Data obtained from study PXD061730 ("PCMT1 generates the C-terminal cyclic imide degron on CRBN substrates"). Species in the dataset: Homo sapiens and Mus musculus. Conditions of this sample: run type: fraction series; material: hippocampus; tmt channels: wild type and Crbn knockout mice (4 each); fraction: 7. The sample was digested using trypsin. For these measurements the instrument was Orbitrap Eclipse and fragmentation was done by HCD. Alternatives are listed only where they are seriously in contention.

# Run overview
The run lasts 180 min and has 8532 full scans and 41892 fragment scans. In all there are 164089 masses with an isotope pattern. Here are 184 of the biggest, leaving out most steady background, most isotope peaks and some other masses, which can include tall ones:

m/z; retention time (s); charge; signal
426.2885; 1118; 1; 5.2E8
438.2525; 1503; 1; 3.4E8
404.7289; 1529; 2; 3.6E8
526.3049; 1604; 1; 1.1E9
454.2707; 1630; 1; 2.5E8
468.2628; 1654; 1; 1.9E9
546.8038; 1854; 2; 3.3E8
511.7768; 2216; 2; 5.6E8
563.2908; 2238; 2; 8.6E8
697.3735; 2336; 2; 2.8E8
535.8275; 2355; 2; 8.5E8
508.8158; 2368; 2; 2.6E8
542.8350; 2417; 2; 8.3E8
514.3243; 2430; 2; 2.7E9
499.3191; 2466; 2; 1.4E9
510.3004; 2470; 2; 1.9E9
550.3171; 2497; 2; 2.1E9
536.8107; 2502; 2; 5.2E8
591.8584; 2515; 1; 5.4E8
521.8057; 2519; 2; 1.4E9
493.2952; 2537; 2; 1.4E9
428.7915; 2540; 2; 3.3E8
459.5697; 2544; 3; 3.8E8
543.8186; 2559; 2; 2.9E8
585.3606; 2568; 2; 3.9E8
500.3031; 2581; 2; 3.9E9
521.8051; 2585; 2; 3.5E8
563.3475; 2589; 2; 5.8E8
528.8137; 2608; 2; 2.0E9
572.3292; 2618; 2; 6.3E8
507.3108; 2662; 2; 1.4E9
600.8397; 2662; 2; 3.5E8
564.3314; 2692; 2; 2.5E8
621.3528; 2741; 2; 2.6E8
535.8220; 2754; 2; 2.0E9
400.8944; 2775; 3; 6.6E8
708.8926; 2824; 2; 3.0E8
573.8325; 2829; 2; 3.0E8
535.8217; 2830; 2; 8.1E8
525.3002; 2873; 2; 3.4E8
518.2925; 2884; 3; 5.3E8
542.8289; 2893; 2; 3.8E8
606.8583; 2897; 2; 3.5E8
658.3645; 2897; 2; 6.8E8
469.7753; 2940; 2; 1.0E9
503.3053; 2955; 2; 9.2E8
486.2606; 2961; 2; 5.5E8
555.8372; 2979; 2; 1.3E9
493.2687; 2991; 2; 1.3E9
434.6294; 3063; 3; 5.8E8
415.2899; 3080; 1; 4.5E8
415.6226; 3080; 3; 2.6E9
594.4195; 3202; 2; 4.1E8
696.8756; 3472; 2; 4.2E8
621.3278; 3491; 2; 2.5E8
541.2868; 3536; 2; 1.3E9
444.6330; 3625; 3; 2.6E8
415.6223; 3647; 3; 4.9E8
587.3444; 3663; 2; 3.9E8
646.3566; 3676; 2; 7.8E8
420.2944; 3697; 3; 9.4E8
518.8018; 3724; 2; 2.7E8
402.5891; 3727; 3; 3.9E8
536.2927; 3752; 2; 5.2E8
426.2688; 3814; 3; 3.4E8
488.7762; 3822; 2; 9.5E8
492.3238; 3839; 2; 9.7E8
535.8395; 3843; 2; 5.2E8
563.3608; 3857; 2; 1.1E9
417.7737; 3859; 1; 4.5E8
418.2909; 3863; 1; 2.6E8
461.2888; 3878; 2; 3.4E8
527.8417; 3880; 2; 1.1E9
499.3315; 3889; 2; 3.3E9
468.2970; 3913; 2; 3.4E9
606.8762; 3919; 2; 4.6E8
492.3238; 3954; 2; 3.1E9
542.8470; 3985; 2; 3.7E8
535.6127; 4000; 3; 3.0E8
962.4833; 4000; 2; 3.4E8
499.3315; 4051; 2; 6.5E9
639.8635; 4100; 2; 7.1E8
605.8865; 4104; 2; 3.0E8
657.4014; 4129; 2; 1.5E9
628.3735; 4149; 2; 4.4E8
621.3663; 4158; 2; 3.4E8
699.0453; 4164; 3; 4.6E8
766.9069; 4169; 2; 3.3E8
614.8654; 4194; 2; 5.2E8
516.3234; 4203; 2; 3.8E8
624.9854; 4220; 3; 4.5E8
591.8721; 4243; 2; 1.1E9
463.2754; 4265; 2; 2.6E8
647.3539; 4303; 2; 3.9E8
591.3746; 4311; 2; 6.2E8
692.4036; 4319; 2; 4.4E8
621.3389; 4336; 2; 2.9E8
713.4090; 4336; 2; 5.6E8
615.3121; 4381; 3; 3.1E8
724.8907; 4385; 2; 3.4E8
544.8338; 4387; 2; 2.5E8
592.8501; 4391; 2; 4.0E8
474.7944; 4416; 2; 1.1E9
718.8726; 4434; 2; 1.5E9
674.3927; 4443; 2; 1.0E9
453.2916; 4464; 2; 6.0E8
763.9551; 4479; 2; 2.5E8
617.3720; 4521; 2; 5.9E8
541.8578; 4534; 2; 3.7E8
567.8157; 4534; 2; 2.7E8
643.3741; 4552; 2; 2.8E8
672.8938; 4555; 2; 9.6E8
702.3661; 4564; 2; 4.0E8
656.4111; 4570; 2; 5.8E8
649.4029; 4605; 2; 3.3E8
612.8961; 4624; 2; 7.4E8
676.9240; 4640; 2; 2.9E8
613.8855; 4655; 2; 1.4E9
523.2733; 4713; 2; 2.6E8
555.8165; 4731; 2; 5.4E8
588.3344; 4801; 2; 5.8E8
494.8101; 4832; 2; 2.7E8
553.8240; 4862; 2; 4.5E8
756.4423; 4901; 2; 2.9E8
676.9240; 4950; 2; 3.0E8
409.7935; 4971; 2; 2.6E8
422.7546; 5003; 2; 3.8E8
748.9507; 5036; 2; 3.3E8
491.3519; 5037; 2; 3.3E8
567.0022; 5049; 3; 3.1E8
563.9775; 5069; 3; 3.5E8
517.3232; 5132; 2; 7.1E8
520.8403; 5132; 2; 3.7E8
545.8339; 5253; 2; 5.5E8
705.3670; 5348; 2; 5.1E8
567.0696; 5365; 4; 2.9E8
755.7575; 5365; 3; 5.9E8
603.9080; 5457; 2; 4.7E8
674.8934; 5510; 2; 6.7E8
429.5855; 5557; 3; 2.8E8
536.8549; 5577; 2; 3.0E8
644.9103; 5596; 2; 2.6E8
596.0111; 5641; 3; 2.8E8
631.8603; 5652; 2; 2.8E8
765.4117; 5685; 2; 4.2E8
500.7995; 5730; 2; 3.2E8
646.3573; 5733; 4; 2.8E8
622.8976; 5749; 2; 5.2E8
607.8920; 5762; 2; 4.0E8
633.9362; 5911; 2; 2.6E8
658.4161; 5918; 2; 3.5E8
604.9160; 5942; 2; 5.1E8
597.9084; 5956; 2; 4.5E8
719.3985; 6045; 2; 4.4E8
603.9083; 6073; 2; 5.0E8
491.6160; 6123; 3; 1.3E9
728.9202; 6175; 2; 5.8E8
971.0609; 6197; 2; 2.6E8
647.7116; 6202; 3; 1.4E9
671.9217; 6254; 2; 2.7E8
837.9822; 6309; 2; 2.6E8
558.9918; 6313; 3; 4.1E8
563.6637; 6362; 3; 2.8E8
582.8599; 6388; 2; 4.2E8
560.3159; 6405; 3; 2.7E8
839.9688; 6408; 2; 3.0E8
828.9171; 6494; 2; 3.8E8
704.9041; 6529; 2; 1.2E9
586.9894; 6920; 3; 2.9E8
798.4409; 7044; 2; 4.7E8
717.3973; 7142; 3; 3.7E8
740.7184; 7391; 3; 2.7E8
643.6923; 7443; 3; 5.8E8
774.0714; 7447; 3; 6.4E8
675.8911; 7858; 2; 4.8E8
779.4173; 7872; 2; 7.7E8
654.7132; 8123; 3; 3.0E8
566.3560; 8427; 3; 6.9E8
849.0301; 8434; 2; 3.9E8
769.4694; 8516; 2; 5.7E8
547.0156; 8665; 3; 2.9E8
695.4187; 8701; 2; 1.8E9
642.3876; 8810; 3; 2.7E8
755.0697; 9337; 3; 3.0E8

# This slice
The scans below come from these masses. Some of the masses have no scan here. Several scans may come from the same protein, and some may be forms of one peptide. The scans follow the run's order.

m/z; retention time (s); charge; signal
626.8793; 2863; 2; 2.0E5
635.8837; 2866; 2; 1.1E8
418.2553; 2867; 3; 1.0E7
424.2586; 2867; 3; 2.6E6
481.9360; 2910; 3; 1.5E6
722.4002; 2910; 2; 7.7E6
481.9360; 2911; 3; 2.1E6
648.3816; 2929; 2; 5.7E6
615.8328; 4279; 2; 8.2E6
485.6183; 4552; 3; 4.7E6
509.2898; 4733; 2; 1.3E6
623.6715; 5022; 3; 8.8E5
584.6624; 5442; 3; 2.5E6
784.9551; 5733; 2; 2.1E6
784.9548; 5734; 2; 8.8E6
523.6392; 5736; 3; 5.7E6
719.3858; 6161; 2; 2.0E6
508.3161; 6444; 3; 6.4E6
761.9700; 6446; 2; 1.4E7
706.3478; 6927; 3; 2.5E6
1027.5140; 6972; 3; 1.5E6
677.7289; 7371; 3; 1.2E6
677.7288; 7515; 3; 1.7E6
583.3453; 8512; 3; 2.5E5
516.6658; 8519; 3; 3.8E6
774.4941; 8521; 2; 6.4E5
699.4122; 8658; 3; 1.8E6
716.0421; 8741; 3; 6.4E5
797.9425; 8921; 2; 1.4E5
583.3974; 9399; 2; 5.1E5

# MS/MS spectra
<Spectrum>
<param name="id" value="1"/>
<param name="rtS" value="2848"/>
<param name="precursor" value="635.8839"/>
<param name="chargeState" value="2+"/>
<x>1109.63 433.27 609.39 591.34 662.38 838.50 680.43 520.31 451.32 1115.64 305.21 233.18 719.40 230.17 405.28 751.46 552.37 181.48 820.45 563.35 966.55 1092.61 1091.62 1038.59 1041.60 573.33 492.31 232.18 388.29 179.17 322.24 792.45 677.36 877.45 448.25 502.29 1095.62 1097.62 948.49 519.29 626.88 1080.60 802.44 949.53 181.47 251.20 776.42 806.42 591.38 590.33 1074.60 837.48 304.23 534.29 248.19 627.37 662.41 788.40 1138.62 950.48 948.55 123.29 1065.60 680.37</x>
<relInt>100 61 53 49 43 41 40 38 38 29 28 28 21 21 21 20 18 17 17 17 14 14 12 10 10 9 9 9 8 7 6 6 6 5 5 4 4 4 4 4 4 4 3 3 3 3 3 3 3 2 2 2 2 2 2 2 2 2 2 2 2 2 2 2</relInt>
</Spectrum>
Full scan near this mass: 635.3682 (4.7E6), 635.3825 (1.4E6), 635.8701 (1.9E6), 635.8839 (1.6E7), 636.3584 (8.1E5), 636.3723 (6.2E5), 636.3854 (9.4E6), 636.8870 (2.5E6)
Ranked matches:
1) (tmtpro)-QSAAGTK(tmtpro) (99%)
From: ATP-dependent 6-phosphofructokinase, muscle type (Pfkm, P47857)
Peak assignments: 451.32 y1, 552.37 y2, 609.39 y3, 680.43 y4, 751.46 y5, 838.50 y6, 433.27 b1, 520.31 b2, 591.34 b3, 662.38 b4, 719.40 b5, 820.45 b6, 591.38 y3-H2O, 662.41 y4-H2O, 502.29 b2-H2O, 573.33 b3-H2O, 802.44 b6-H2O, 405.28 a1, 492.31 a2, 563.35 a3, 792.45 a6, 626.88 parent-H2O++, 627.37 parent-NH3++, 305.21 whole tag

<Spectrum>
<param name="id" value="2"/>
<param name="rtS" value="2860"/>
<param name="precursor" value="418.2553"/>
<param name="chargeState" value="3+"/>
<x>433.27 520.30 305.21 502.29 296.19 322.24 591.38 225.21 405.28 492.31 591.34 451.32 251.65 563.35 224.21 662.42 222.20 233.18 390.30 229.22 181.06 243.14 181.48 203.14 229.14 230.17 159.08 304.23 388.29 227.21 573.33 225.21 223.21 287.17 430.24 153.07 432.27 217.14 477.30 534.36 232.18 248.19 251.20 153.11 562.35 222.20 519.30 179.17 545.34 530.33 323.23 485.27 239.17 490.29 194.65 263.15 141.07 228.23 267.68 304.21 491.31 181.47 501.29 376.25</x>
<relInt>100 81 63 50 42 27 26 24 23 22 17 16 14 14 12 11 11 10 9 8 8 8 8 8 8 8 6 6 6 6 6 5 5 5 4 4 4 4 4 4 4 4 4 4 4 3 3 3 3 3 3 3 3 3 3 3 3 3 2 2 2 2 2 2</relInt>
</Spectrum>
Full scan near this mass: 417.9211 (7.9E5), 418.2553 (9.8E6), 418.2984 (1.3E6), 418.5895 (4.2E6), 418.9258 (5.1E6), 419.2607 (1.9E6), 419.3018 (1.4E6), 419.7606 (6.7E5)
Compared with scan 1, this peptide measures about 18.01 Da lighter. Shared peaks include scan 1's b1, b2, b3 and y1. Moved by the same mass: scan 1's y2 to 534.36, y3 to 591.38, y4 to 662.42.
Ranked matches:
1) (tmtpro)-QSAAGT(-h2o)K(tmtpro) (90%)
From: ATP-dependent 6-phosphofructokinase, muscle type (Pfkm, P47857)
Peak assignments: 451.32 y1, 534.36 y2, 267.68 y2++, 591.38 y3, 296.19 y3++, 662.42 y4, 433.27 b1, 520.30 b2, 591.34 b3, 502.29 b2-H2O, 573.33 b3-H2O, 405.28 a1, 492.31 a2, 563.35 a3, 141.07 int. GT(-h2o), 159.08 int. SA, 305.21 whole tag

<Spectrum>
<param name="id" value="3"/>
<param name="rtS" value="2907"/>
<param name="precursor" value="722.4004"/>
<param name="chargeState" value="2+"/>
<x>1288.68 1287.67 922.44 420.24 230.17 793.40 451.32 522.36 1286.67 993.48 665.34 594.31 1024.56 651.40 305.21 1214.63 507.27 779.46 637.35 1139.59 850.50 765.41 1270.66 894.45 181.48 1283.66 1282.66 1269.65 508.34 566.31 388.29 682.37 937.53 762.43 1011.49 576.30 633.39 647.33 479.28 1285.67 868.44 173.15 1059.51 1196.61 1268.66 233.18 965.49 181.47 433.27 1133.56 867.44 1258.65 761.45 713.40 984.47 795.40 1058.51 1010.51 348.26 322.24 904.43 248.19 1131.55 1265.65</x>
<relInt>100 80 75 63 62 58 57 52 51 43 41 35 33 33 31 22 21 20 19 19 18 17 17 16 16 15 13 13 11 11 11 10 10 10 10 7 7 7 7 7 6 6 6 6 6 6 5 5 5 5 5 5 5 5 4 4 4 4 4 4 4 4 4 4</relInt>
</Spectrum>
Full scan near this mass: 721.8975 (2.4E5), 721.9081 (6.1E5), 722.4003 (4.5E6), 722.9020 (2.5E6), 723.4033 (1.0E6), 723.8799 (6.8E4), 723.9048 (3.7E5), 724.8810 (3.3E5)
Ranked matches:
1) (tmtpro)-DSSAQEAK(tmtpro) (99%)
From: Capping protein inhibiting regulator of actin like (Cracdl, E9Q3M9)
Peak assignments: 451.32 y1, 522.36 y2, 651.40 y3, 779.46 y4, 850.50 y5, 937.53 y6, 1024.56 y7, 420.24 b1, 507.27 b2, 594.31 b3, 665.34 b4, 793.40 b5, 922.44 b6, 993.48 b7, 633.39 y3-H2O, 761.45 y4-H2O, 762.43 y4-NH3, 576.30 b3-H2O, 647.33 b4-H2O, 904.43 b6-H2O, 479.28 a2, 566.31 a3, 637.35 a4, 765.41 a5, 894.45 a6, 965.49 a7, 713.40 parent-H2O++, 305.21 whole tag

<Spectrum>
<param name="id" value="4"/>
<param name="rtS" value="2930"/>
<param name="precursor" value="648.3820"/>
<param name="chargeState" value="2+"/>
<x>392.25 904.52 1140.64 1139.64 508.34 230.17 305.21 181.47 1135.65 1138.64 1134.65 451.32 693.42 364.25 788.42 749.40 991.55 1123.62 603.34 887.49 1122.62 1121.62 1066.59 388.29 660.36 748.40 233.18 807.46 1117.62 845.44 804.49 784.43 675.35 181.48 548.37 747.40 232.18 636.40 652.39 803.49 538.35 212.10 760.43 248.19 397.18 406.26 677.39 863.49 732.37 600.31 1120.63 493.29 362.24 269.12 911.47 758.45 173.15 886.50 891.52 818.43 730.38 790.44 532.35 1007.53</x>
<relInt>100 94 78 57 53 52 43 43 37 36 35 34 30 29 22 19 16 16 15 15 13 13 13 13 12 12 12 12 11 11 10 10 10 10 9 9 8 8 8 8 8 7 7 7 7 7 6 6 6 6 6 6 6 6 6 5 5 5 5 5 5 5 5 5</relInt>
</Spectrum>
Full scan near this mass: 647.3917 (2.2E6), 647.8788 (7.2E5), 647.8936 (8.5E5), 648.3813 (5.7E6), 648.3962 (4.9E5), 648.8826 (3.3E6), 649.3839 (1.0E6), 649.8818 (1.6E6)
Ranked matches:
1) (tmtpro)-SPNGQGK(tmtpro) (99%)
From: Capping protein inhibiting regulator of actin like (Cracdl, E9Q3M9)
Peak assignments: 451.32 y1, 508.34 y2, 636.40 y3, 693.42 y4, 807.46 y5, 904.52 y6, 392.25 b1, 603.34 b3, 660.36 b4, 788.42 b5, 845.44 b6, 790.44 y5-NH3, 887.49 y6-NH3, 364.25 a1, 760.43 a5, 269.12 int. PNG, 397.18 int. PNGQ, 305.21 whole tag

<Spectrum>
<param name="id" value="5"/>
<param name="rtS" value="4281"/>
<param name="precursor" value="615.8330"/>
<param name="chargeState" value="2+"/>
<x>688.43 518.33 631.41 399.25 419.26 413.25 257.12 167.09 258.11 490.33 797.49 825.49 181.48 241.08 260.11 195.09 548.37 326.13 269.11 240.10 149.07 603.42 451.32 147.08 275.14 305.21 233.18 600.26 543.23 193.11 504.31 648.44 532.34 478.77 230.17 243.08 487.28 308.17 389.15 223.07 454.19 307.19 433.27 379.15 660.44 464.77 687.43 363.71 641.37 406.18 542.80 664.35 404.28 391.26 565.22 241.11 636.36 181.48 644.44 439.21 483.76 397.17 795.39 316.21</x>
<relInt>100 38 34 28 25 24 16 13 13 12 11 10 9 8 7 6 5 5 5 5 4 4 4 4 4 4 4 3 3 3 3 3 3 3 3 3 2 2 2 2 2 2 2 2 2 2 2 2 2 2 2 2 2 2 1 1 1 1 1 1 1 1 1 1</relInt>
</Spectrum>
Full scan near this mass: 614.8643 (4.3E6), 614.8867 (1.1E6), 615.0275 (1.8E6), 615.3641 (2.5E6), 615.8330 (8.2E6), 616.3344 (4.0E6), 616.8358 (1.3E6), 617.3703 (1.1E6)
Ranked matches:
1) (tmtpro)-NVLGHMQQ (99%)
From: ATP-dependent 6-phosphofructokinase, muscle type (Pfkm, P47857) (or a close relative)
Peak assignments: 147.08 y1, 275.14 y2, 406.18 y3, 543.23 y4, 600.26 y5, 419.26 b1, 518.33 b2, 631.41 b3, 688.43 b4, 825.49 b5, 413.25 b5++, 478.77 b6++, 542.80 b7++, 257.12 y2-H2O, 258.11 y2-NH3, 389.15 y3-NH3, 391.26 a1, 490.33 a2, 603.42 a3, 660.44 a4, 797.49 a5, 167.09 int. GH-CO, 195.09 int. GH, 241.11 int. HM-CO, 260.11 int. MQ, 269.11 int. HM, 308.17 int. LGH, 326.13 int. GHM, 397.17 int. HMQ, 439.21 int. LGHM, 454.19 int. GHMQ, 305.21 whole tag

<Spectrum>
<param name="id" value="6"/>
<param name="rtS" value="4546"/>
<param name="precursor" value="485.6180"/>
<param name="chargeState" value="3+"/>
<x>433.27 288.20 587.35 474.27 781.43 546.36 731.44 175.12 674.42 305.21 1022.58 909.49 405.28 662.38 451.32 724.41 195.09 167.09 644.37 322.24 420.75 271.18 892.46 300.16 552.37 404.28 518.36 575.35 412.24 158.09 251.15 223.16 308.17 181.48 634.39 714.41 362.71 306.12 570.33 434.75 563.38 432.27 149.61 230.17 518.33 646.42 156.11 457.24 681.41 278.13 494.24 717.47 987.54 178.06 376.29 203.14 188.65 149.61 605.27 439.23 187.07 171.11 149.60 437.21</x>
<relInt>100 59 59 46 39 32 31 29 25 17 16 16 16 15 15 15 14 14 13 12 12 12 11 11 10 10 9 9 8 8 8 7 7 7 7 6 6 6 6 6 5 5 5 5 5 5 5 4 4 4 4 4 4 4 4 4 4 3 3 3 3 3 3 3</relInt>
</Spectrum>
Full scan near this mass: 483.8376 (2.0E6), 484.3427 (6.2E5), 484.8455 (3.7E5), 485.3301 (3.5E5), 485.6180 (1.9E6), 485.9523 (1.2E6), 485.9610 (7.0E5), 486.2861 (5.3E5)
Ranked matches:
1) (tmtpro)-QLQGHLGEIR (99%)
From: Coiled-coil domain-containing protein 85B (Ccdc85b, Q6PDY0)
Peak assignments: 175.12 y1, 288.20 y2, 474.27 y4, 587.35 y5, 724.41 y6, 362.71 y6++, 781.43 y7, 909.49 y8, 1022.58 y9, 433.27 b1, 546.36 b2, 674.42 b3, 731.44 b4, 434.75 b5++, 158.09 y1-NH3, 271.18 y2-NH3, 457.24 y4-NH3, 570.33 y5-NH3, 892.46 y8-NH3, 714.41 b4-NH3, 405.28 a1, 518.36 a2, 646.42 a3, 167.09 int. GH-CO, 171.11 int. LG, 187.07 int. GE, 195.09 int. GH, 223.16 int. HL-CO, 251.15 int. HL, 300.16 int. LGE, 308.17 int. GHL, 437.21 int. HLGE, 305.21 whole tag

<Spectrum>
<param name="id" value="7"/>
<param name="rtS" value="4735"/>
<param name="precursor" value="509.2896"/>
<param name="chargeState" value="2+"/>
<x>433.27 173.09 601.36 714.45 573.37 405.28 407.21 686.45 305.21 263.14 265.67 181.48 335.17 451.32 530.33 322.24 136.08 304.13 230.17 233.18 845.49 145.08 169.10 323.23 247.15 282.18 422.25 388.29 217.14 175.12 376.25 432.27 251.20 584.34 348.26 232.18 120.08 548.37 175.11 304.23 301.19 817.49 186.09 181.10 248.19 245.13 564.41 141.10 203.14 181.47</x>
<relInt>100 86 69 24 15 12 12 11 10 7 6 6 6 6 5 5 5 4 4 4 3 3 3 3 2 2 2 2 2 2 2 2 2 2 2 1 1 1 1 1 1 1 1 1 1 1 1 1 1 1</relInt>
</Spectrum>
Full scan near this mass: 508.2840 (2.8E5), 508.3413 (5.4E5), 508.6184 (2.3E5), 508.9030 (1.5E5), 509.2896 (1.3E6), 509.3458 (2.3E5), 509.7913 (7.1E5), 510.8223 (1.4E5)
Ranked matches:
1) (tmtpro)-QPAIMPG (90%)
From: Heterogeneous nuclear ribonucleoprotein L (Hnrnpl, Q8R081)
Peak assignments: 173.09 y2, 304.13 y3, 433.27 b1, 530.33 b2, 601.36 b3, 714.45 b4, 845.49 b5, 584.34 b3-NH3, 405.28 a1, 573.37 a3, 686.45 a4, 817.49 a5, 141.10 int. PA-CO, 169.10 int. PA, 245.13 int. IM, 282.18 int. PAI, 305.21 whole tag

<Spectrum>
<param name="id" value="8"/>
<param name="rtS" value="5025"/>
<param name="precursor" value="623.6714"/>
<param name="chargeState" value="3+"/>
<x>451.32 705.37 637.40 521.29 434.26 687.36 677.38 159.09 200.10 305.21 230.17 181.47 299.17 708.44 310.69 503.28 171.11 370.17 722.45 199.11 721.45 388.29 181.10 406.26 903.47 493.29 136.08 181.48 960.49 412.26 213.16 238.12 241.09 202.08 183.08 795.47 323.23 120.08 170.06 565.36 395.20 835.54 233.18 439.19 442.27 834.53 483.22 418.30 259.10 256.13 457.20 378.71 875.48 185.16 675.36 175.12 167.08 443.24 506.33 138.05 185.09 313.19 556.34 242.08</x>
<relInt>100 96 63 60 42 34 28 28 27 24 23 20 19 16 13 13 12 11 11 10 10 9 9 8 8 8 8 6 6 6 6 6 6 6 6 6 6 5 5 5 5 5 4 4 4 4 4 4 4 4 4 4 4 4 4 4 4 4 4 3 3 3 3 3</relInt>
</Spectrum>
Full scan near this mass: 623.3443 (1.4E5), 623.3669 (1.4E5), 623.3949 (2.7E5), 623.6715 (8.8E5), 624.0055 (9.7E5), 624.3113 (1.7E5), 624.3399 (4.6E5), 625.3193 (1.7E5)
Ranked matches:
1) (tmtpro)-ESPSPTGNSAWK(tmtpro) (99%)
From: Capping protein inhibiting regulator of actin like (Cracdl, E9Q3M9)
Peak assignments: 451.32 y1, 637.40 y2, 708.44 y3, 795.47 y4, 434.26 b1, 521.29 b2, 705.37 b4, 903.47 b6, 960.49 b7, 310.69 y2-NH3++, 503.28 b2-H2O, 687.36 b4-H2O, 406.26 a1, 493.29 a2, 677.38 a4, 875.48 a6, 167.08 int. SP-H2O, 171.11 int. PT-CO, 181.10 int. PT-H2O, 185.09 int. SP, 199.11 int. PT, 202.08 int. NS, 238.12 int. PTG-H2O, 241.09 int. GNS-H2O, 256.13 int. PTG, 259.10 int. GNS, 370.17 int. PTGN, 457.20 int. PTGNS, 159.09 imm(W), 305.21 whole tag

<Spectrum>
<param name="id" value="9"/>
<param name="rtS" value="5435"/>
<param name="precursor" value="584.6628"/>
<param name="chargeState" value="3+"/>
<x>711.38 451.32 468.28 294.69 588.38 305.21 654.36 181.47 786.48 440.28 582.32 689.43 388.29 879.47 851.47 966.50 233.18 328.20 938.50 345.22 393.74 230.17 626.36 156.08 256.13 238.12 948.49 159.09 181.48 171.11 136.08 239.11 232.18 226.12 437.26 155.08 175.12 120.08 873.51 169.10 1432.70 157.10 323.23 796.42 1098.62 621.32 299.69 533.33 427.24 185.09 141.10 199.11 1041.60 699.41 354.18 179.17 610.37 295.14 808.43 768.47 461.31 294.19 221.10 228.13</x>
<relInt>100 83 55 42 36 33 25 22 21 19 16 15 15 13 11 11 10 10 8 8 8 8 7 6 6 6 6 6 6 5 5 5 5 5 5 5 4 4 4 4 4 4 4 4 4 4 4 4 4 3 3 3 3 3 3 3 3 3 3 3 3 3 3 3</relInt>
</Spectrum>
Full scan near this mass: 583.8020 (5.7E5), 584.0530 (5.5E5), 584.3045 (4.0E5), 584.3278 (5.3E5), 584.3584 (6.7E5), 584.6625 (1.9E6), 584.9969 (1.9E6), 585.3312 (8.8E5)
Ranked matches:
1) (tmtpro)-YWGPASPTHK(tmtpro) (99%)
From: Epidermal growth factor receptor kinase substrate 8-like protein 2 (Eps8l2, Q99K30)
Peak assignments: 451.32 y1, 588.38 y2, 294.69 y2++, 689.43 y3, 345.22 y3++, 786.48 y4, 393.74 y4++, 873.51 y5, 437.26 y5++, 1041.60 y7, 1098.62 y8, 468.28 b1, 654.36 b2, 711.38 b3, 808.43 b4, 879.47 b5, 966.50 b6, 768.47 y4-H2O, 948.49 b6-H2O, 440.28 a1, 626.36 a2, 851.47 a5, 938.50 a6, 141.10 int. PA-CO, 155.08 int. GP, 157.10 int. SP-CO, 169.10 int. PA, 171.11 int. PT-CO, 185.09 int. SP, 199.11 int. PT, 221.10 int. TH-H2O, 226.12 int. GPA, 238.12 int. PAS-H2O, 239.11 int. TH, 256.13 int. PAS, 136.08 imm(Y), 159.09 imm(W), 305.21 whole tag

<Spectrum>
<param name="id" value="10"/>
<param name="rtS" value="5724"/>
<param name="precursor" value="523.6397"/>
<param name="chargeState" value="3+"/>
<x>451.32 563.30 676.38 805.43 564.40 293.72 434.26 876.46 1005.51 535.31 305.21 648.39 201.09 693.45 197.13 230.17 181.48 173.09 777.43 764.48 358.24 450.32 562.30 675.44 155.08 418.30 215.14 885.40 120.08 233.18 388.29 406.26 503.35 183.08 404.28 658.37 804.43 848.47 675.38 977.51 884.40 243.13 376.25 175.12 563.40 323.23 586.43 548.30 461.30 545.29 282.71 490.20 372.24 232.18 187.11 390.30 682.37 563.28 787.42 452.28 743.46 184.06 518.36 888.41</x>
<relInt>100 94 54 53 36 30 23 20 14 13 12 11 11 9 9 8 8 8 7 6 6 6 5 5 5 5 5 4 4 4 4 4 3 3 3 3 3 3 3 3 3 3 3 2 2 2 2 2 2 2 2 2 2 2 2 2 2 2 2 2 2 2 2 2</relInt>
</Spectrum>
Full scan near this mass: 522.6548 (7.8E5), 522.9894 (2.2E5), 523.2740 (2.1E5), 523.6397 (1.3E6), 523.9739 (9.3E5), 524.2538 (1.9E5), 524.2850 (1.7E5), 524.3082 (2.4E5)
Ranked matches:
1) (tmtpro)-EEIEAEIK(tmtpro) (99%)
From: 26S proteasome non-ATPase regulatory subunit 9 (Psmd9, Q9CR00)
Peak assignments: 451.32 y1, 564.40 y2, 282.71 y2++, 693.45 y3, 764.48 y4, 434.26 b1, 563.30 b2, 676.38 b3, 805.43 b4, 876.46 b5, 1005.51 b6, 675.44 y3-H2O, 545.29 b2-H2O, 658.37 b3-H2O, 787.42 b4-H2O, 406.26 a1, 535.31 a2, 648.39 a3, 777.43 a4, 848.47 a5, 977.51 a6, 173.09 int. EA-CO, 183.08 int. EA-H2O, 201.09 int. EA, 215.14 int. EI-CO, 243.13 int. EI, 305.21 whole tag

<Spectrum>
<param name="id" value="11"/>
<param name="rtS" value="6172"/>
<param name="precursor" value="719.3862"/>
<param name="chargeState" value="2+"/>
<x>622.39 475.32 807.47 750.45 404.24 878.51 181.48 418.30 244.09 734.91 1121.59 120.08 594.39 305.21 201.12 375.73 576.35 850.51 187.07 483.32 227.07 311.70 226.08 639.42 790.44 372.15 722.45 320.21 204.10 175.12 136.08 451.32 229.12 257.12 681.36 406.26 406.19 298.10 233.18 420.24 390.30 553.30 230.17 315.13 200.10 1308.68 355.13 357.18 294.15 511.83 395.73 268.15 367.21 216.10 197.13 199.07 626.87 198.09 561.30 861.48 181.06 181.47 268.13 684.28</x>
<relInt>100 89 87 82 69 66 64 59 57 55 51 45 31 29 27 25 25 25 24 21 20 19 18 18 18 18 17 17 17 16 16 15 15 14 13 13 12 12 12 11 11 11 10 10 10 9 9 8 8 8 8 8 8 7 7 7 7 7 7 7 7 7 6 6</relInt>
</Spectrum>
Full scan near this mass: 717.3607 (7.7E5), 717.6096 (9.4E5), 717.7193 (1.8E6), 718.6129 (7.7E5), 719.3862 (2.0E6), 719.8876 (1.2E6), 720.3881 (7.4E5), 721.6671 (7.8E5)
Ranked matches:
1) (tmtpro)-LGFQGAQDLAN (99%)
From: NmrA-like family domain-containing protein 1 (Nmral1, Q8K2T1)
Peak assignments: 204.10 y2, 418.30 b1, 475.32 b2, 622.39 b3, 750.45 b4, 807.47 b5, 878.51 b6, 1121.59 b8, 187.07 y2-NH3, 790.44 b5-NH3, 861.48 b6-NH3, 390.30 a1, 594.39 a3, 722.45 a4, 850.51 a6, 200.10 int. AQ, 201.12 int. DL-CO, 216.10 int. QD-CO, 229.12 int. DL, 244.09 int. QD, 257.12 int. QGA, 315.13 int. AQD, 357.18 int. QDL, 372.15 int. GAQD, 120.08 imm(F), 305.21 whole tag

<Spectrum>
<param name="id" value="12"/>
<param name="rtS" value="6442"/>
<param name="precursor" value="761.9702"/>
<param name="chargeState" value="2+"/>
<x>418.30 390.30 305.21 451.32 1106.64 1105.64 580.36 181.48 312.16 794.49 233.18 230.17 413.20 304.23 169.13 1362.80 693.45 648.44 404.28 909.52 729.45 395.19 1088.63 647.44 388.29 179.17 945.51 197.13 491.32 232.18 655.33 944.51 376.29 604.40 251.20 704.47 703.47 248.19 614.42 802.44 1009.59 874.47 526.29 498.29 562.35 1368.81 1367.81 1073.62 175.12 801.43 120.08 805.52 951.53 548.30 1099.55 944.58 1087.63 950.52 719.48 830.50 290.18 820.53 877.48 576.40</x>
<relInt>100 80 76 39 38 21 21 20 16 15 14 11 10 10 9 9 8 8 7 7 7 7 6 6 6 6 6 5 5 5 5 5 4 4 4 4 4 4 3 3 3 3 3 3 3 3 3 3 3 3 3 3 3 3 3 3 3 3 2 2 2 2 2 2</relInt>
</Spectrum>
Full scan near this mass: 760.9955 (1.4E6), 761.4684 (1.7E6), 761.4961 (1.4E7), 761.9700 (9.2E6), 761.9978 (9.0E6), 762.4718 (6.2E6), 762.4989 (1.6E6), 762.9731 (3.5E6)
Ranked matches:
1) (tmtpro)-IPVDTLEK(tmtpro) (99%)
From: Complex I assembly factor ACAD9, mitochondrial (Acad9, Q8JZN5)
Peak assignments: 451.32 y1, 580.36 y2, 693.45 y3, 794.49 y4, 909.52 y5, 1105.64 y7, 418.30 b1, 614.42 b3, 729.45 b4, 830.50 b5, 562.35 y2-H2O, 1087.63 y7-H2O, 390.30 a1, 169.13 int. PV-CO, 197.13 int. PV, 312.16 int. PVD, 413.20 int. PVDT, 526.29 int. PVDTL, 655.33 int. PVDTLE, 305.21 whole tag

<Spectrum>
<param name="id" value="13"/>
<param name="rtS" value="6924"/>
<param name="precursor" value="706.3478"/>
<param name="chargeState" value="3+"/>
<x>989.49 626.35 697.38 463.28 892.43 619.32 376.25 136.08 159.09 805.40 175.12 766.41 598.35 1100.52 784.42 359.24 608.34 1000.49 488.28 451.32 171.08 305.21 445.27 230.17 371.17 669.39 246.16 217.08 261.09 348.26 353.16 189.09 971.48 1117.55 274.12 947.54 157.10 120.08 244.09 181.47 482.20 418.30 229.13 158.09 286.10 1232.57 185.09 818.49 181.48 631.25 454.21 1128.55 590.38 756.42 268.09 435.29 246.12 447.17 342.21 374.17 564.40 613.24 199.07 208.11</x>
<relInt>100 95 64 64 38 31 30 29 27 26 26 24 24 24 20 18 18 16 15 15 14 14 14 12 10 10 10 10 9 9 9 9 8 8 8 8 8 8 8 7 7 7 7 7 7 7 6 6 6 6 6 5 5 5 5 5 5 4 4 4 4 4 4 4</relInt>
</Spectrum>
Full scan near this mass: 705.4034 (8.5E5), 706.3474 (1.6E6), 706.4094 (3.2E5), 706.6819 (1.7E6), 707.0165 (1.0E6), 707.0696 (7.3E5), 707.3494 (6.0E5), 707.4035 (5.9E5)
Ranked matches:
1) (tmtpro)-ASYASTDQPSWMELAR (99%)
From: Capping protein inhibiting regulator of actin like (Cracdl, E9Q3M9)
Peak assignments: 175.12 y1, 246.16 y2, 359.24 y3, 488.28 y4, 619.32 y5, 805.40 y6, 892.43 y7, 989.49 y8, 1117.55 y9, 1232.57 y10, 376.25 b1, 463.28 b2, 626.35 b3, 697.38 b4, 784.42 b5, 1000.49 b7, 1128.55 b8, 158.09 y1-NH3, 229.13 y2-NH3, 342.21 y3-NH3, 971.48 y8-H2O, 1100.52 y9-NH3, 445.27 b2-H2O, 608.34 b3-H2O, 766.41 b5-H2O, 348.26 a1, 435.29 a2, 598.35 a3, 669.39 a4, 756.42 a5, 157.10 int. PS-CO, 171.08 int. ST-H2O, 185.09 int. PS, 189.09 int. ST, 199.07 int. TD-H2O, 217.08 int. TD, 244.09 int. DQ, 246.12 int. SW-CO, 261.09 int. ME, 274.12 int. SW, 353.16 int. PSW-H2O, 371.17 int. PSW, 374.17 int. MEL, 447.17 int. WME, 631.25 int. PSWME, 136.08 imm(Y), 159.09 imm(W), 305.21 whole tag

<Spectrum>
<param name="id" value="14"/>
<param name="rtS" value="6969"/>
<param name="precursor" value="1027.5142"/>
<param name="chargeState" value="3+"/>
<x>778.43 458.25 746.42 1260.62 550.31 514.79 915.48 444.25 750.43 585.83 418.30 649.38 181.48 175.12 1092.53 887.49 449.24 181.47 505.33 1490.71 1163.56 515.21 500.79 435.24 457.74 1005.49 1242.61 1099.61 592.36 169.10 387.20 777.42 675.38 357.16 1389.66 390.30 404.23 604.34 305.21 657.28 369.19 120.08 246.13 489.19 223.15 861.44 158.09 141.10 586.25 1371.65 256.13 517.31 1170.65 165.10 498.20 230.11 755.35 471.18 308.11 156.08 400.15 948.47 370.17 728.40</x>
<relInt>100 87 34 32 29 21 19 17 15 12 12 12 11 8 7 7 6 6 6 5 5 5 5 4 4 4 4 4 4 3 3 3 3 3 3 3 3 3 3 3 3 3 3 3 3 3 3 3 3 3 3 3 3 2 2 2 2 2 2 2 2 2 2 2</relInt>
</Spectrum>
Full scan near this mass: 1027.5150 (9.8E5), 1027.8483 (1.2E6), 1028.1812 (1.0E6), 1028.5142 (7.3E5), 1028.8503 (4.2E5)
Ranked matches:
1) (tmtpro)-LSSGEHIAAFC(cam)LTEPASGSDAASIQTR (99%)
From: Complex I assembly factor ACAD9, mitochondrial (Acad9, Q8JZN5)
Peak assignments: 175.12 y1, 404.23 y3, 517.31 y4, 604.34 y5, 675.38 y6, 746.42 y7, 861.44 y8, 948.47 y9, 1005.49 y10, 1092.53 y11, 1163.56 y12, 1260.62 y13, 1389.66 y14, 1490.71 y15, 418.30 b1, 505.33 b2, 592.36 b3, 649.38 b4, 778.43 b5, 915.48 b6, 458.25 b6++, 514.79 b7++, 1099.61 b8, 550.31 b8++, 1170.65 b9, 585.83 b9++, 158.09 y1-NH3, 387.20 y3-NH3, 728.40 y7-H2O, 1242.61 y13-H2O, 1371.65 y14-H2O, 449.24 b6-H2O++, 390.30 a1, 750.43 a5, 887.49 a6, 141.10 int. PA-CO, 169.10 int. PA, 230.11 int. QT, 256.13 int. PAS, 308.11 int. FC(cam), 515.21 int. PASGSD, 120.08 imm(F), 305.21 whole tag

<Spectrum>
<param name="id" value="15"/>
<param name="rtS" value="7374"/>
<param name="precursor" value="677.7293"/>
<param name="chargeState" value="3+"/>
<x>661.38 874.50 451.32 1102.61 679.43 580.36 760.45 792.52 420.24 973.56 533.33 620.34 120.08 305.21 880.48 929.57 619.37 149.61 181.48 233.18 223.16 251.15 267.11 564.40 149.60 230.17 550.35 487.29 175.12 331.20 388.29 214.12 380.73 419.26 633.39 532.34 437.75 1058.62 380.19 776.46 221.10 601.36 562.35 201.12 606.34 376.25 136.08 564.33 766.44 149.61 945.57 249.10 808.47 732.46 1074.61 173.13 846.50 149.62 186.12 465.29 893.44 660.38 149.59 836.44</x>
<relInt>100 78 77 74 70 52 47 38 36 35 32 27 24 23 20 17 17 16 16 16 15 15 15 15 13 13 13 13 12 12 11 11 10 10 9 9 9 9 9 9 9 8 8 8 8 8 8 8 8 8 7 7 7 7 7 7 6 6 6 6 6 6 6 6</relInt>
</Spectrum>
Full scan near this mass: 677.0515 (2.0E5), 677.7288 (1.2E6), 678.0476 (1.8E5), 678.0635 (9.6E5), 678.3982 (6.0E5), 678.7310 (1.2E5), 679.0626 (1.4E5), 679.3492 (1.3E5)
Ranked matches:
1) (tmtpro)-DLQVNVEHLVQ(deam)K(tmtpro) (99%)
From: ATP-dependent 6-phosphofructokinase, muscle type (Pfkm, P47857)
Peak assignments: 451.32 y1, 580.36 y2, 679.43 y3, 792.52 y4, 929.57 y5, 465.29 y5++, 1058.62 y6, 420.24 b1, 533.33 b2, 661.38 b3, 760.45 b4, 874.50 b5, 973.56 b6, 1102.61 b7, 620.34 b8++, 562.35 y2-H2O, 633.39 a3, 732.46 a4, 846.50 a5, 945.57 a6, 1074.61 a7, 186.12 int. VN-CO, 214.12 int. VN, 223.16 int. HL-CO, 249.10 int. EH-H2O, 251.15 int. HL, 267.11 int. EH, 380.19 int. EHL, 305.21 whole tag

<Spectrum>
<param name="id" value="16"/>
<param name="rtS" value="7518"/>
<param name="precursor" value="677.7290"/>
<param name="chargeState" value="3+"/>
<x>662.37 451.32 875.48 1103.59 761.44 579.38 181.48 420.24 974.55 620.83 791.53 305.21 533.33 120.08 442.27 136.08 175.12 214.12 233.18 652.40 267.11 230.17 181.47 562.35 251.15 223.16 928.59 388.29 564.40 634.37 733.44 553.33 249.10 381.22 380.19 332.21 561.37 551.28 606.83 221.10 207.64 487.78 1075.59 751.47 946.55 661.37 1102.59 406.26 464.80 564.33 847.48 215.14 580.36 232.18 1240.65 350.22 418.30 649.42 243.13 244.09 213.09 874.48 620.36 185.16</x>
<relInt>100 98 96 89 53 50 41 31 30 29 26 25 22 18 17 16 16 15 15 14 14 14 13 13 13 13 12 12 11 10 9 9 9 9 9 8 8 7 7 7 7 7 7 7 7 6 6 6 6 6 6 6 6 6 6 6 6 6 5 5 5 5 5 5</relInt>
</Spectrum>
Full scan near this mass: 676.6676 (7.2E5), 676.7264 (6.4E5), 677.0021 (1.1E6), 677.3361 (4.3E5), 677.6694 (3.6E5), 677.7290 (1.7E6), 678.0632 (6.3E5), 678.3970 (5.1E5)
The same precursor as scan 15, but 2 min later. A modification may sit on another residue here, which would move the fragments between the two sites. Shared peaks include scan 15's b1, b2 and y1.
Ranked matches:
1) (tmtpro)-DLQ(deam)VNVEHLVQK(tmtpro) (99%)
From: ATP-dependent 6-phosphofructokinase, muscle type (Pfkm, P47857)
Peak assignments: 451.32 y1, 579.38 y2, 791.53 y4, 928.59 y5, 464.80 y5++, 420.24 b1, 533.33 b2, 662.37 b3, 761.44 b4, 875.48 b5, 974.55 b6, 1103.59 b7, 1240.65 b8, 620.83 b8++, 561.37 y2-H2O, 562.35 y2-NH3, 634.37 a3, 733.44 a4, 847.48 a5, 946.55 a6, 1075.59 a7, 214.12 int. VN, 215.14 int. LQ(deam)-CO, 223.16 int. HL-CO, 243.13 int. LQ(deam), 249.10 int. EH-H2O, 251.15 int. HL, 267.11 int. EH, 350.22 int. HLV, 380.19 int. EHL, 305.21 whole tag

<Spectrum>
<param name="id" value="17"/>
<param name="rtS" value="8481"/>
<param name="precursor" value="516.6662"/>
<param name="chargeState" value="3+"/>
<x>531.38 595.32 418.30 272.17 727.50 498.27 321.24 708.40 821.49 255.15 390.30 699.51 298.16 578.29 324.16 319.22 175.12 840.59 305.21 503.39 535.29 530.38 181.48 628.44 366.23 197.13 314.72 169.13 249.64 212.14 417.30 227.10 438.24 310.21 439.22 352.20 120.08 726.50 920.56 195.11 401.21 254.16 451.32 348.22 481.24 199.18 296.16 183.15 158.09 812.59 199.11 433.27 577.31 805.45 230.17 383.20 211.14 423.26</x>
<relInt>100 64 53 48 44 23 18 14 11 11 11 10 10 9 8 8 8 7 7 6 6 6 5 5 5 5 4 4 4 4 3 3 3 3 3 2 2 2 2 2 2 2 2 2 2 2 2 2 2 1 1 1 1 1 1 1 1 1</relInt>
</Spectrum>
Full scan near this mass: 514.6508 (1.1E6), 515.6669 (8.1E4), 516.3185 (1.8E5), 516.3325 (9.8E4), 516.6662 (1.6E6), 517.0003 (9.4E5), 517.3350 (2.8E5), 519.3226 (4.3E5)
Ranked matches:
1) (tmtpro)-LIPVILPPEPR (99%)
From: Capping protein inhibiting regulator of actin like (Cracdl, E9Q3M9)
Peak assignments: 175.12 y1, 272.17 y2, 401.21 y3, 498.27 y4, 249.64 y4++, 595.32 y5, 298.16 y5++, 708.40 y6, 821.49 y7, 920.56 y8, 418.30 b1, 531.38 b2, 628.44 b3, 727.50 b4, 840.59 b5, 158.09 y1-NH3, 254.16 y2-H2O, 255.15 y2-NH3, 383.20 y3-H2O, 481.24 y4-NH3, 577.31 y5-H2O, 578.29 y5-NH3, 390.30 a1, 503.39 a2, 699.51 a4, 812.59 a5, 169.13 int. PV-CO, 183.15 int. IP-CO, 195.11 int. PP, 197.13 int. PV, 199.11 int. PE-CO, 211.14 int. IP, 227.10 int. PE, 310.21 int. IPV, 324.16 int. PPE, 305.21 whole tag

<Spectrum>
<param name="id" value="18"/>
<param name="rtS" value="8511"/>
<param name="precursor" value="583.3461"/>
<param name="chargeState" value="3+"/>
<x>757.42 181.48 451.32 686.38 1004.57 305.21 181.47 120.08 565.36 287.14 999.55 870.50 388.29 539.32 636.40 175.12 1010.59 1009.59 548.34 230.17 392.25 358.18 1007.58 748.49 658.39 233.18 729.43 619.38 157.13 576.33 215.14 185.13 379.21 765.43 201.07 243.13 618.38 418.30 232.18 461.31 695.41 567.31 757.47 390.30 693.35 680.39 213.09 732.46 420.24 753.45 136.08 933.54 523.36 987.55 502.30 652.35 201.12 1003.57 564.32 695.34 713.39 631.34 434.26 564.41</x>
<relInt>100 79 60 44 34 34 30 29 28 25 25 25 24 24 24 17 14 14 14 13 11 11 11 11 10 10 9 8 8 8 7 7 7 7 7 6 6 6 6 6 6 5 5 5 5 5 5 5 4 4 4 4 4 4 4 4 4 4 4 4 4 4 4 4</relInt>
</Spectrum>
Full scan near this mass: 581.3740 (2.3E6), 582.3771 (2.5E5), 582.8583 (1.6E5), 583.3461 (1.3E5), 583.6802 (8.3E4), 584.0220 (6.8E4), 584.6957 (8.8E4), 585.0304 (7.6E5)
Ranked matches:
1) (tmtpro)-SFFALELANK(tmtpro) (99%)
From: Tyrosine-protein phosphatase non-receptor type 21 (Ptpn21, Q62136)
Peak assignments: 451.32 y1, 565.36 y2, 636.40 y3, 392.25 b1, 539.32 b2, 686.38 b3, 757.42 b4, 870.50 b5, 999.55 b6, 548.34 y2-NH3, 619.38 y3-NH3, 732.46 y4-NH3, 658.39 a3, 729.43 a4, 157.13 int. AL-CO, 185.13 int. AL, 215.14 int. LE-CO, 243.13 int. LE, 120.08 imm(F), 305.21 whole tag

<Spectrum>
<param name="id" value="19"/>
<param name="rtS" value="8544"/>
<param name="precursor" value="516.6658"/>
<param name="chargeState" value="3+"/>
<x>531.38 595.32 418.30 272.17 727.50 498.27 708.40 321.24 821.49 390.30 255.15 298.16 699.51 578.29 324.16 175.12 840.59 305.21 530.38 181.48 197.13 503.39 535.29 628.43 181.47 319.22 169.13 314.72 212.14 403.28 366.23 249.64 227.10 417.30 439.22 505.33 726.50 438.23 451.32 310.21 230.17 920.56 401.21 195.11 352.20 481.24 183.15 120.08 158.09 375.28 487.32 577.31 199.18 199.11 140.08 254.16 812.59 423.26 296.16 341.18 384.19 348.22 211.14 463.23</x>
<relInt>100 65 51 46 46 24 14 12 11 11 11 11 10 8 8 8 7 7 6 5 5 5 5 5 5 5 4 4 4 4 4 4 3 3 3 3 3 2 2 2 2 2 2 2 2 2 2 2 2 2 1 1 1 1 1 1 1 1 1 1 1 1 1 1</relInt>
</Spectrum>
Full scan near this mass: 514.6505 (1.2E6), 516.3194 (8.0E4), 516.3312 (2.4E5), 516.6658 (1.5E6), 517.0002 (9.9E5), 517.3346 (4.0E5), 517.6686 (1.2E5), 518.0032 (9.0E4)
Same precursor as scan 17. Recurring here: scan 17's y3, y4, y4++, y5, y5++, y6, y7 and y8.
Ranked matches:
1) (tmtpro)-LIPVILPPEPR (99%)
From: Capping protein inhibiting regulator of actin like (Cracdl, E9Q3M9)
Peak assignments: 175.12 y1, 272.17 y2, 401.21 y3, 498.27 y4, 249.64 y4++, 595.32 y5, 298.16 y5++, 708.40 y6, 821.49 y7, 920.56 y8, 418.30 b1, 531.38 b2, 628.43 b3, 727.50 b4, 840.59 b5, 158.09 y1-NH3, 254.16 y2-H2O, 255.15 y2-NH3, 384.19 y3-NH3, 481.24 y4-NH3, 577.31 y5-H2O, 578.29 y5-NH3, 390.30 a1, 503.39 a2, 699.51 a4, 812.59 a5, 169.13 int. PV-CO, 183.15 int. IP-CO, 195.11 int. PP, 197.13 int. PV, 199.11 int. PE-CO, 211.14 int. IP, 227.10 int. PE, 310.21 int. IPV, 324.16 int. PPE, 305.21 whole tag

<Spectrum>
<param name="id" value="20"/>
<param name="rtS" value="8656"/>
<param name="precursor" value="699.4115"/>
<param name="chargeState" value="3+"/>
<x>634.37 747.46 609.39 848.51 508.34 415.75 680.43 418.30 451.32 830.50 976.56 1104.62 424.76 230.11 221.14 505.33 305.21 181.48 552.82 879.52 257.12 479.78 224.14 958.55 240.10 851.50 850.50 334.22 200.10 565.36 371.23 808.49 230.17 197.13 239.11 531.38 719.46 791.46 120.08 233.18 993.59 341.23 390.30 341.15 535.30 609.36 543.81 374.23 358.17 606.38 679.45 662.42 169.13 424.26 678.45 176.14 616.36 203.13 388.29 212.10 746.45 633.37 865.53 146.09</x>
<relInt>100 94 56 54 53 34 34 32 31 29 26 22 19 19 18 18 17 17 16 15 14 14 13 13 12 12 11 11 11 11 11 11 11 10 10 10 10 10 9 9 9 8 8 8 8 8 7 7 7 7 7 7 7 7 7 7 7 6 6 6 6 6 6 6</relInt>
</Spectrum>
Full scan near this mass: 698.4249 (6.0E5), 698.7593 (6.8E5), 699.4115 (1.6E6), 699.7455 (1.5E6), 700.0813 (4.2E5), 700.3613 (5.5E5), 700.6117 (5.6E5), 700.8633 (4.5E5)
Ranked matches: no confident match

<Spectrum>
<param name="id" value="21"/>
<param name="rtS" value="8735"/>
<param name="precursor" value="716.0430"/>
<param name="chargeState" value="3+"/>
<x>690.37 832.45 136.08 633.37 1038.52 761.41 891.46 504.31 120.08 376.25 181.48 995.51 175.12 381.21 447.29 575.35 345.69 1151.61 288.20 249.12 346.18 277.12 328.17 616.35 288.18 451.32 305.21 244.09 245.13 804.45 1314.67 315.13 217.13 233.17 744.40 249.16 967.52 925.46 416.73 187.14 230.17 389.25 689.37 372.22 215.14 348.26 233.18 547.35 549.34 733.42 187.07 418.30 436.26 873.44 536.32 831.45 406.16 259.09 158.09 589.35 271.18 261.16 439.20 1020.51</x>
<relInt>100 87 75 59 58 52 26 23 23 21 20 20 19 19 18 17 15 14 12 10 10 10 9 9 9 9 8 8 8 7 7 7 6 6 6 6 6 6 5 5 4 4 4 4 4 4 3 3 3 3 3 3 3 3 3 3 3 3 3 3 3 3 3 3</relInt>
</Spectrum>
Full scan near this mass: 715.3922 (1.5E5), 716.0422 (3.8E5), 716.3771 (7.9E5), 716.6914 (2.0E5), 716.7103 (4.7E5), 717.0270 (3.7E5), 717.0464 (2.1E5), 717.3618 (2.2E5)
Ranked matches:
1) (tmtpro)-AAGADAAYIFEEPFTIR (99%)
From: ATP-dependent 6-phosphofructokinase, muscle type (Pfkm, P47857)
Peak assignments: 175.12 y1, 288.20 y2, 389.25 y3, 536.32 y4, 633.37 y5, 891.46 y7, 1038.52 y8, 1151.61 y9, 1314.67 y10, 376.25 b1, 447.29 b2, 504.31 b3, 575.35 b4, 690.37 b5, 761.41 b6, 832.45 b7, 995.51 b8, 158.09 y1-NH3, 271.18 y2-NH3, 372.22 y3-NH3, 616.35 y5-NH3, 744.40 y6-H2O, 873.44 y7-H2O, 1020.51 y8-H2O, 348.26 a1, 547.35 a4, 733.42 a6, 804.45 a7, 967.52 a8, 187.07 int. AD, 187.14 int. TI-CO, 215.14 int. TI, 217.13 int. PF-CO, 233.17 int. IF-CO, 244.09 int. GAD, 245.13 int. PF, 249.12 int. FT, 259.09 int. EE, 261.16 int. IF, 277.12 int. FE, 315.13 int. AGAD, 328.17 int. PFT-H2O, 346.18 int. PFT, 406.16 int. FEE, 120.08 imm(F), 136.08 imm(Y), 305.21 whole tag

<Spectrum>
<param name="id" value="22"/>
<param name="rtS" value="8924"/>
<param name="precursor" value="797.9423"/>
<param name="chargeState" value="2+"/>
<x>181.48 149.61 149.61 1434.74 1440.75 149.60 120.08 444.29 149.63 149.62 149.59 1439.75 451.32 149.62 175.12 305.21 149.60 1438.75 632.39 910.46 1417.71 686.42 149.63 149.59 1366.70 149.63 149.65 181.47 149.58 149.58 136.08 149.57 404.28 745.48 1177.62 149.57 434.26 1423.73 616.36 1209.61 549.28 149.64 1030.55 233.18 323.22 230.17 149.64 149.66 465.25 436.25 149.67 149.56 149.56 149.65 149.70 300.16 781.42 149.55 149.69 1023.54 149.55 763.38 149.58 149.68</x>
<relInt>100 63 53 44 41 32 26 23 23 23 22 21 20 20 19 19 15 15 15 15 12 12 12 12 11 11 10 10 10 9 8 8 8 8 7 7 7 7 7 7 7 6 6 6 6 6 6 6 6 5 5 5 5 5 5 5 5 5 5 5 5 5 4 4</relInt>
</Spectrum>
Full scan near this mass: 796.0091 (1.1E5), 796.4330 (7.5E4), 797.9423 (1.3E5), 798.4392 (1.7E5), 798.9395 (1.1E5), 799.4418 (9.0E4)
Ranked matches: no reliable match

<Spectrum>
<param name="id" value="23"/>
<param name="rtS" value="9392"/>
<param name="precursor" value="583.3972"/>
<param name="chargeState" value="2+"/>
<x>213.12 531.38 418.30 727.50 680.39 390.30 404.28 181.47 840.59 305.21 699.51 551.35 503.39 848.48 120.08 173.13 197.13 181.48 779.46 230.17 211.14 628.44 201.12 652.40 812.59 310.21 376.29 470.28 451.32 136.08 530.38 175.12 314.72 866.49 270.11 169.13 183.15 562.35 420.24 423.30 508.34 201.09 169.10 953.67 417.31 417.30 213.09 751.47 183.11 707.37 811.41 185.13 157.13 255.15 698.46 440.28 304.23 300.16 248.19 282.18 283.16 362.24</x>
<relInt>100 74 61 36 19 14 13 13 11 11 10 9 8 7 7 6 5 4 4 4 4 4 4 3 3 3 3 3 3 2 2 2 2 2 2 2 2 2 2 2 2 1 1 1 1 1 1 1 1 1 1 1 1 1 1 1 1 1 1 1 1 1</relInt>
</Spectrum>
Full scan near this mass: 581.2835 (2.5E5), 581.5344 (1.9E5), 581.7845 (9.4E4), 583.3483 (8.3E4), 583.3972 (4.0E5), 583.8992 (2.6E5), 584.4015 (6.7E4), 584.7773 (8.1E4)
Against scan 19, the neutral mass is about 382.20 Da lighter. The peaks in common include that scan's b1, b2, b3, b4 and b5. Shifted by that mass: scan 19's y5 to 213.12 (y2 here).
Ranked matches:
1) (tmtpro)-LIPVILPP (95%)
From: Capping protein inhibiting regulator of actin like (Cracdl, E9Q3M9)
Peak assignments: 213.12 y2, 418.30 b1, 531.38 b2, 628.44 b3, 727.50 b4, 840.59 b5, 953.67 b6, 390.30 a1, 503.39 a2, 699.51 a4, 812.59 a5, 169.13 int. PV-CO, 183.15 int. IP-CO, 197.13 int. PV, 211.14 int. IP, 310.21 int. IPV, 423.30 int. IPVI, 305.21 whole tag

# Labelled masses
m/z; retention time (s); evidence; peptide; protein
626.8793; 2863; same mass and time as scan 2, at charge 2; (tmtpro)-QSAAGT(-h2o)K(tmtpro); Pfkm
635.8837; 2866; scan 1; (tmtpro)-QSAAGTK(tmtpro); Pfkm
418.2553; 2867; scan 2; (tmtpro)-QSAAGT(-h2o)K(tmtpro); Pfkm
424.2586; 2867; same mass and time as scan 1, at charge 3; (tmtpro)-QSAAGTK(tmtpro); Pfkm
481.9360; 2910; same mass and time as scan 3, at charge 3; (tmtpro)-DSSAQEAK(tmtpro); Cracdl
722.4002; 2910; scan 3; (tmtpro)-DSSAQEAK(tmtpro); Cracdl
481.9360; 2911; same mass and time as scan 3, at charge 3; (tmtpro)-DSSAQEAK(tmtpro); Cracdl
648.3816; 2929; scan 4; (tmtpro)-SPNGQGK(tmtpro); Cracdl
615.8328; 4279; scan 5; (tmtpro)-NVLGHMQQ; Pfkm (or a close relative)
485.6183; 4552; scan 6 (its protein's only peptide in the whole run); (tmtpro)-QLQGHLGEIR; Ccdc85b (rests on one peptide)
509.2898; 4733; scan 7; (tmtpro)-QPAIMPG; Hnrnpl
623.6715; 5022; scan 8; (tmtpro)-ESPSPTGNSAWK(tmtpro); Cracdl
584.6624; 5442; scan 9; (tmtpro)-YWGPASPTHK(tmtpro); Eps8l2
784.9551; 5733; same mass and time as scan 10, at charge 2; (tmtpro)-EEIEAEIK(tmtpro); Psmd9
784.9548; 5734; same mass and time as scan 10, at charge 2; (tmtpro)-EEIEAEIK(tmtpro); Psmd9
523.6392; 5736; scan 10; (tmtpro)-EEIEAEIK(tmtpro); Psmd9
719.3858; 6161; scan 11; (tmtpro)-LGFQGAQDLAN; Nmral1
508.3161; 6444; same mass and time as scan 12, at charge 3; (tmtpro)-IPVDTLEK(tmtpro); Acad9
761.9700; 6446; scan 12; (tmtpro)-IPVDTLEK(tmtpro); Acad9
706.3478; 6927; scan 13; (tmtpro)-ASYASTDQPSWMELAR; Cracdl
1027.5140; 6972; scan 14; (tmtpro)-LSSGEHIAAFC(cam)LTEPASGSDAASIQTR; Acad9
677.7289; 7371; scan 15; (tmtpro)-DLQVNVEHLVQ(deam)K(tmtpro); Pfkm
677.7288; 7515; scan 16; (tmtpro)-DLQ(deam)VNVEHLVQK(tmtpro); Pfkm
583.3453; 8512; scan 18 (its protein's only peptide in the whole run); (tmtpro)-SFFALELANK(tmtpro); Ptpn21 (rests on one peptide)
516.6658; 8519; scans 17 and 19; (tmtpro)-LIPVILPPEPR; Cracdl
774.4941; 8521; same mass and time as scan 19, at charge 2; (tmtpro)-LIPVILPPEPR; Cracdl
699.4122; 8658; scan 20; unlabelled; -
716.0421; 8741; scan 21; (tmtpro)-AAGADAAYIFEEPFTIR; Pfkm
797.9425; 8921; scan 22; unlabelled; -
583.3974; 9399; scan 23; (tmtpro)-LIPVILPP; Cracdl

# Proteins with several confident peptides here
- Scans 1, 2, 5, 15, 16 and 21: 4 peptides of ATP-dependent 6-phosphofructokinase, muscle type (Pfkm, P47857). These scans cover residues 558-564, 587-615 and 657-664 of its 780 residues. 1 of the peptides could also come from a close relative.
- Scans 3, 4, 8, 13, 17, 19 and 23: 6 peptides of Capping protein inhibiting regulator of actin like (Cracdl, E9Q3M9). These scans cover residues 44-55, 905-912, 950-956, 999-1009 and 1146-1161 of its 1175 residues.
- Scans 12 and 14: 2 peptides of Complex I assembly factor ACAD9, mitochondrial (Acad9, Q8JZN5). These scans cover residues 97-104 and 173-199 of its 625 residues.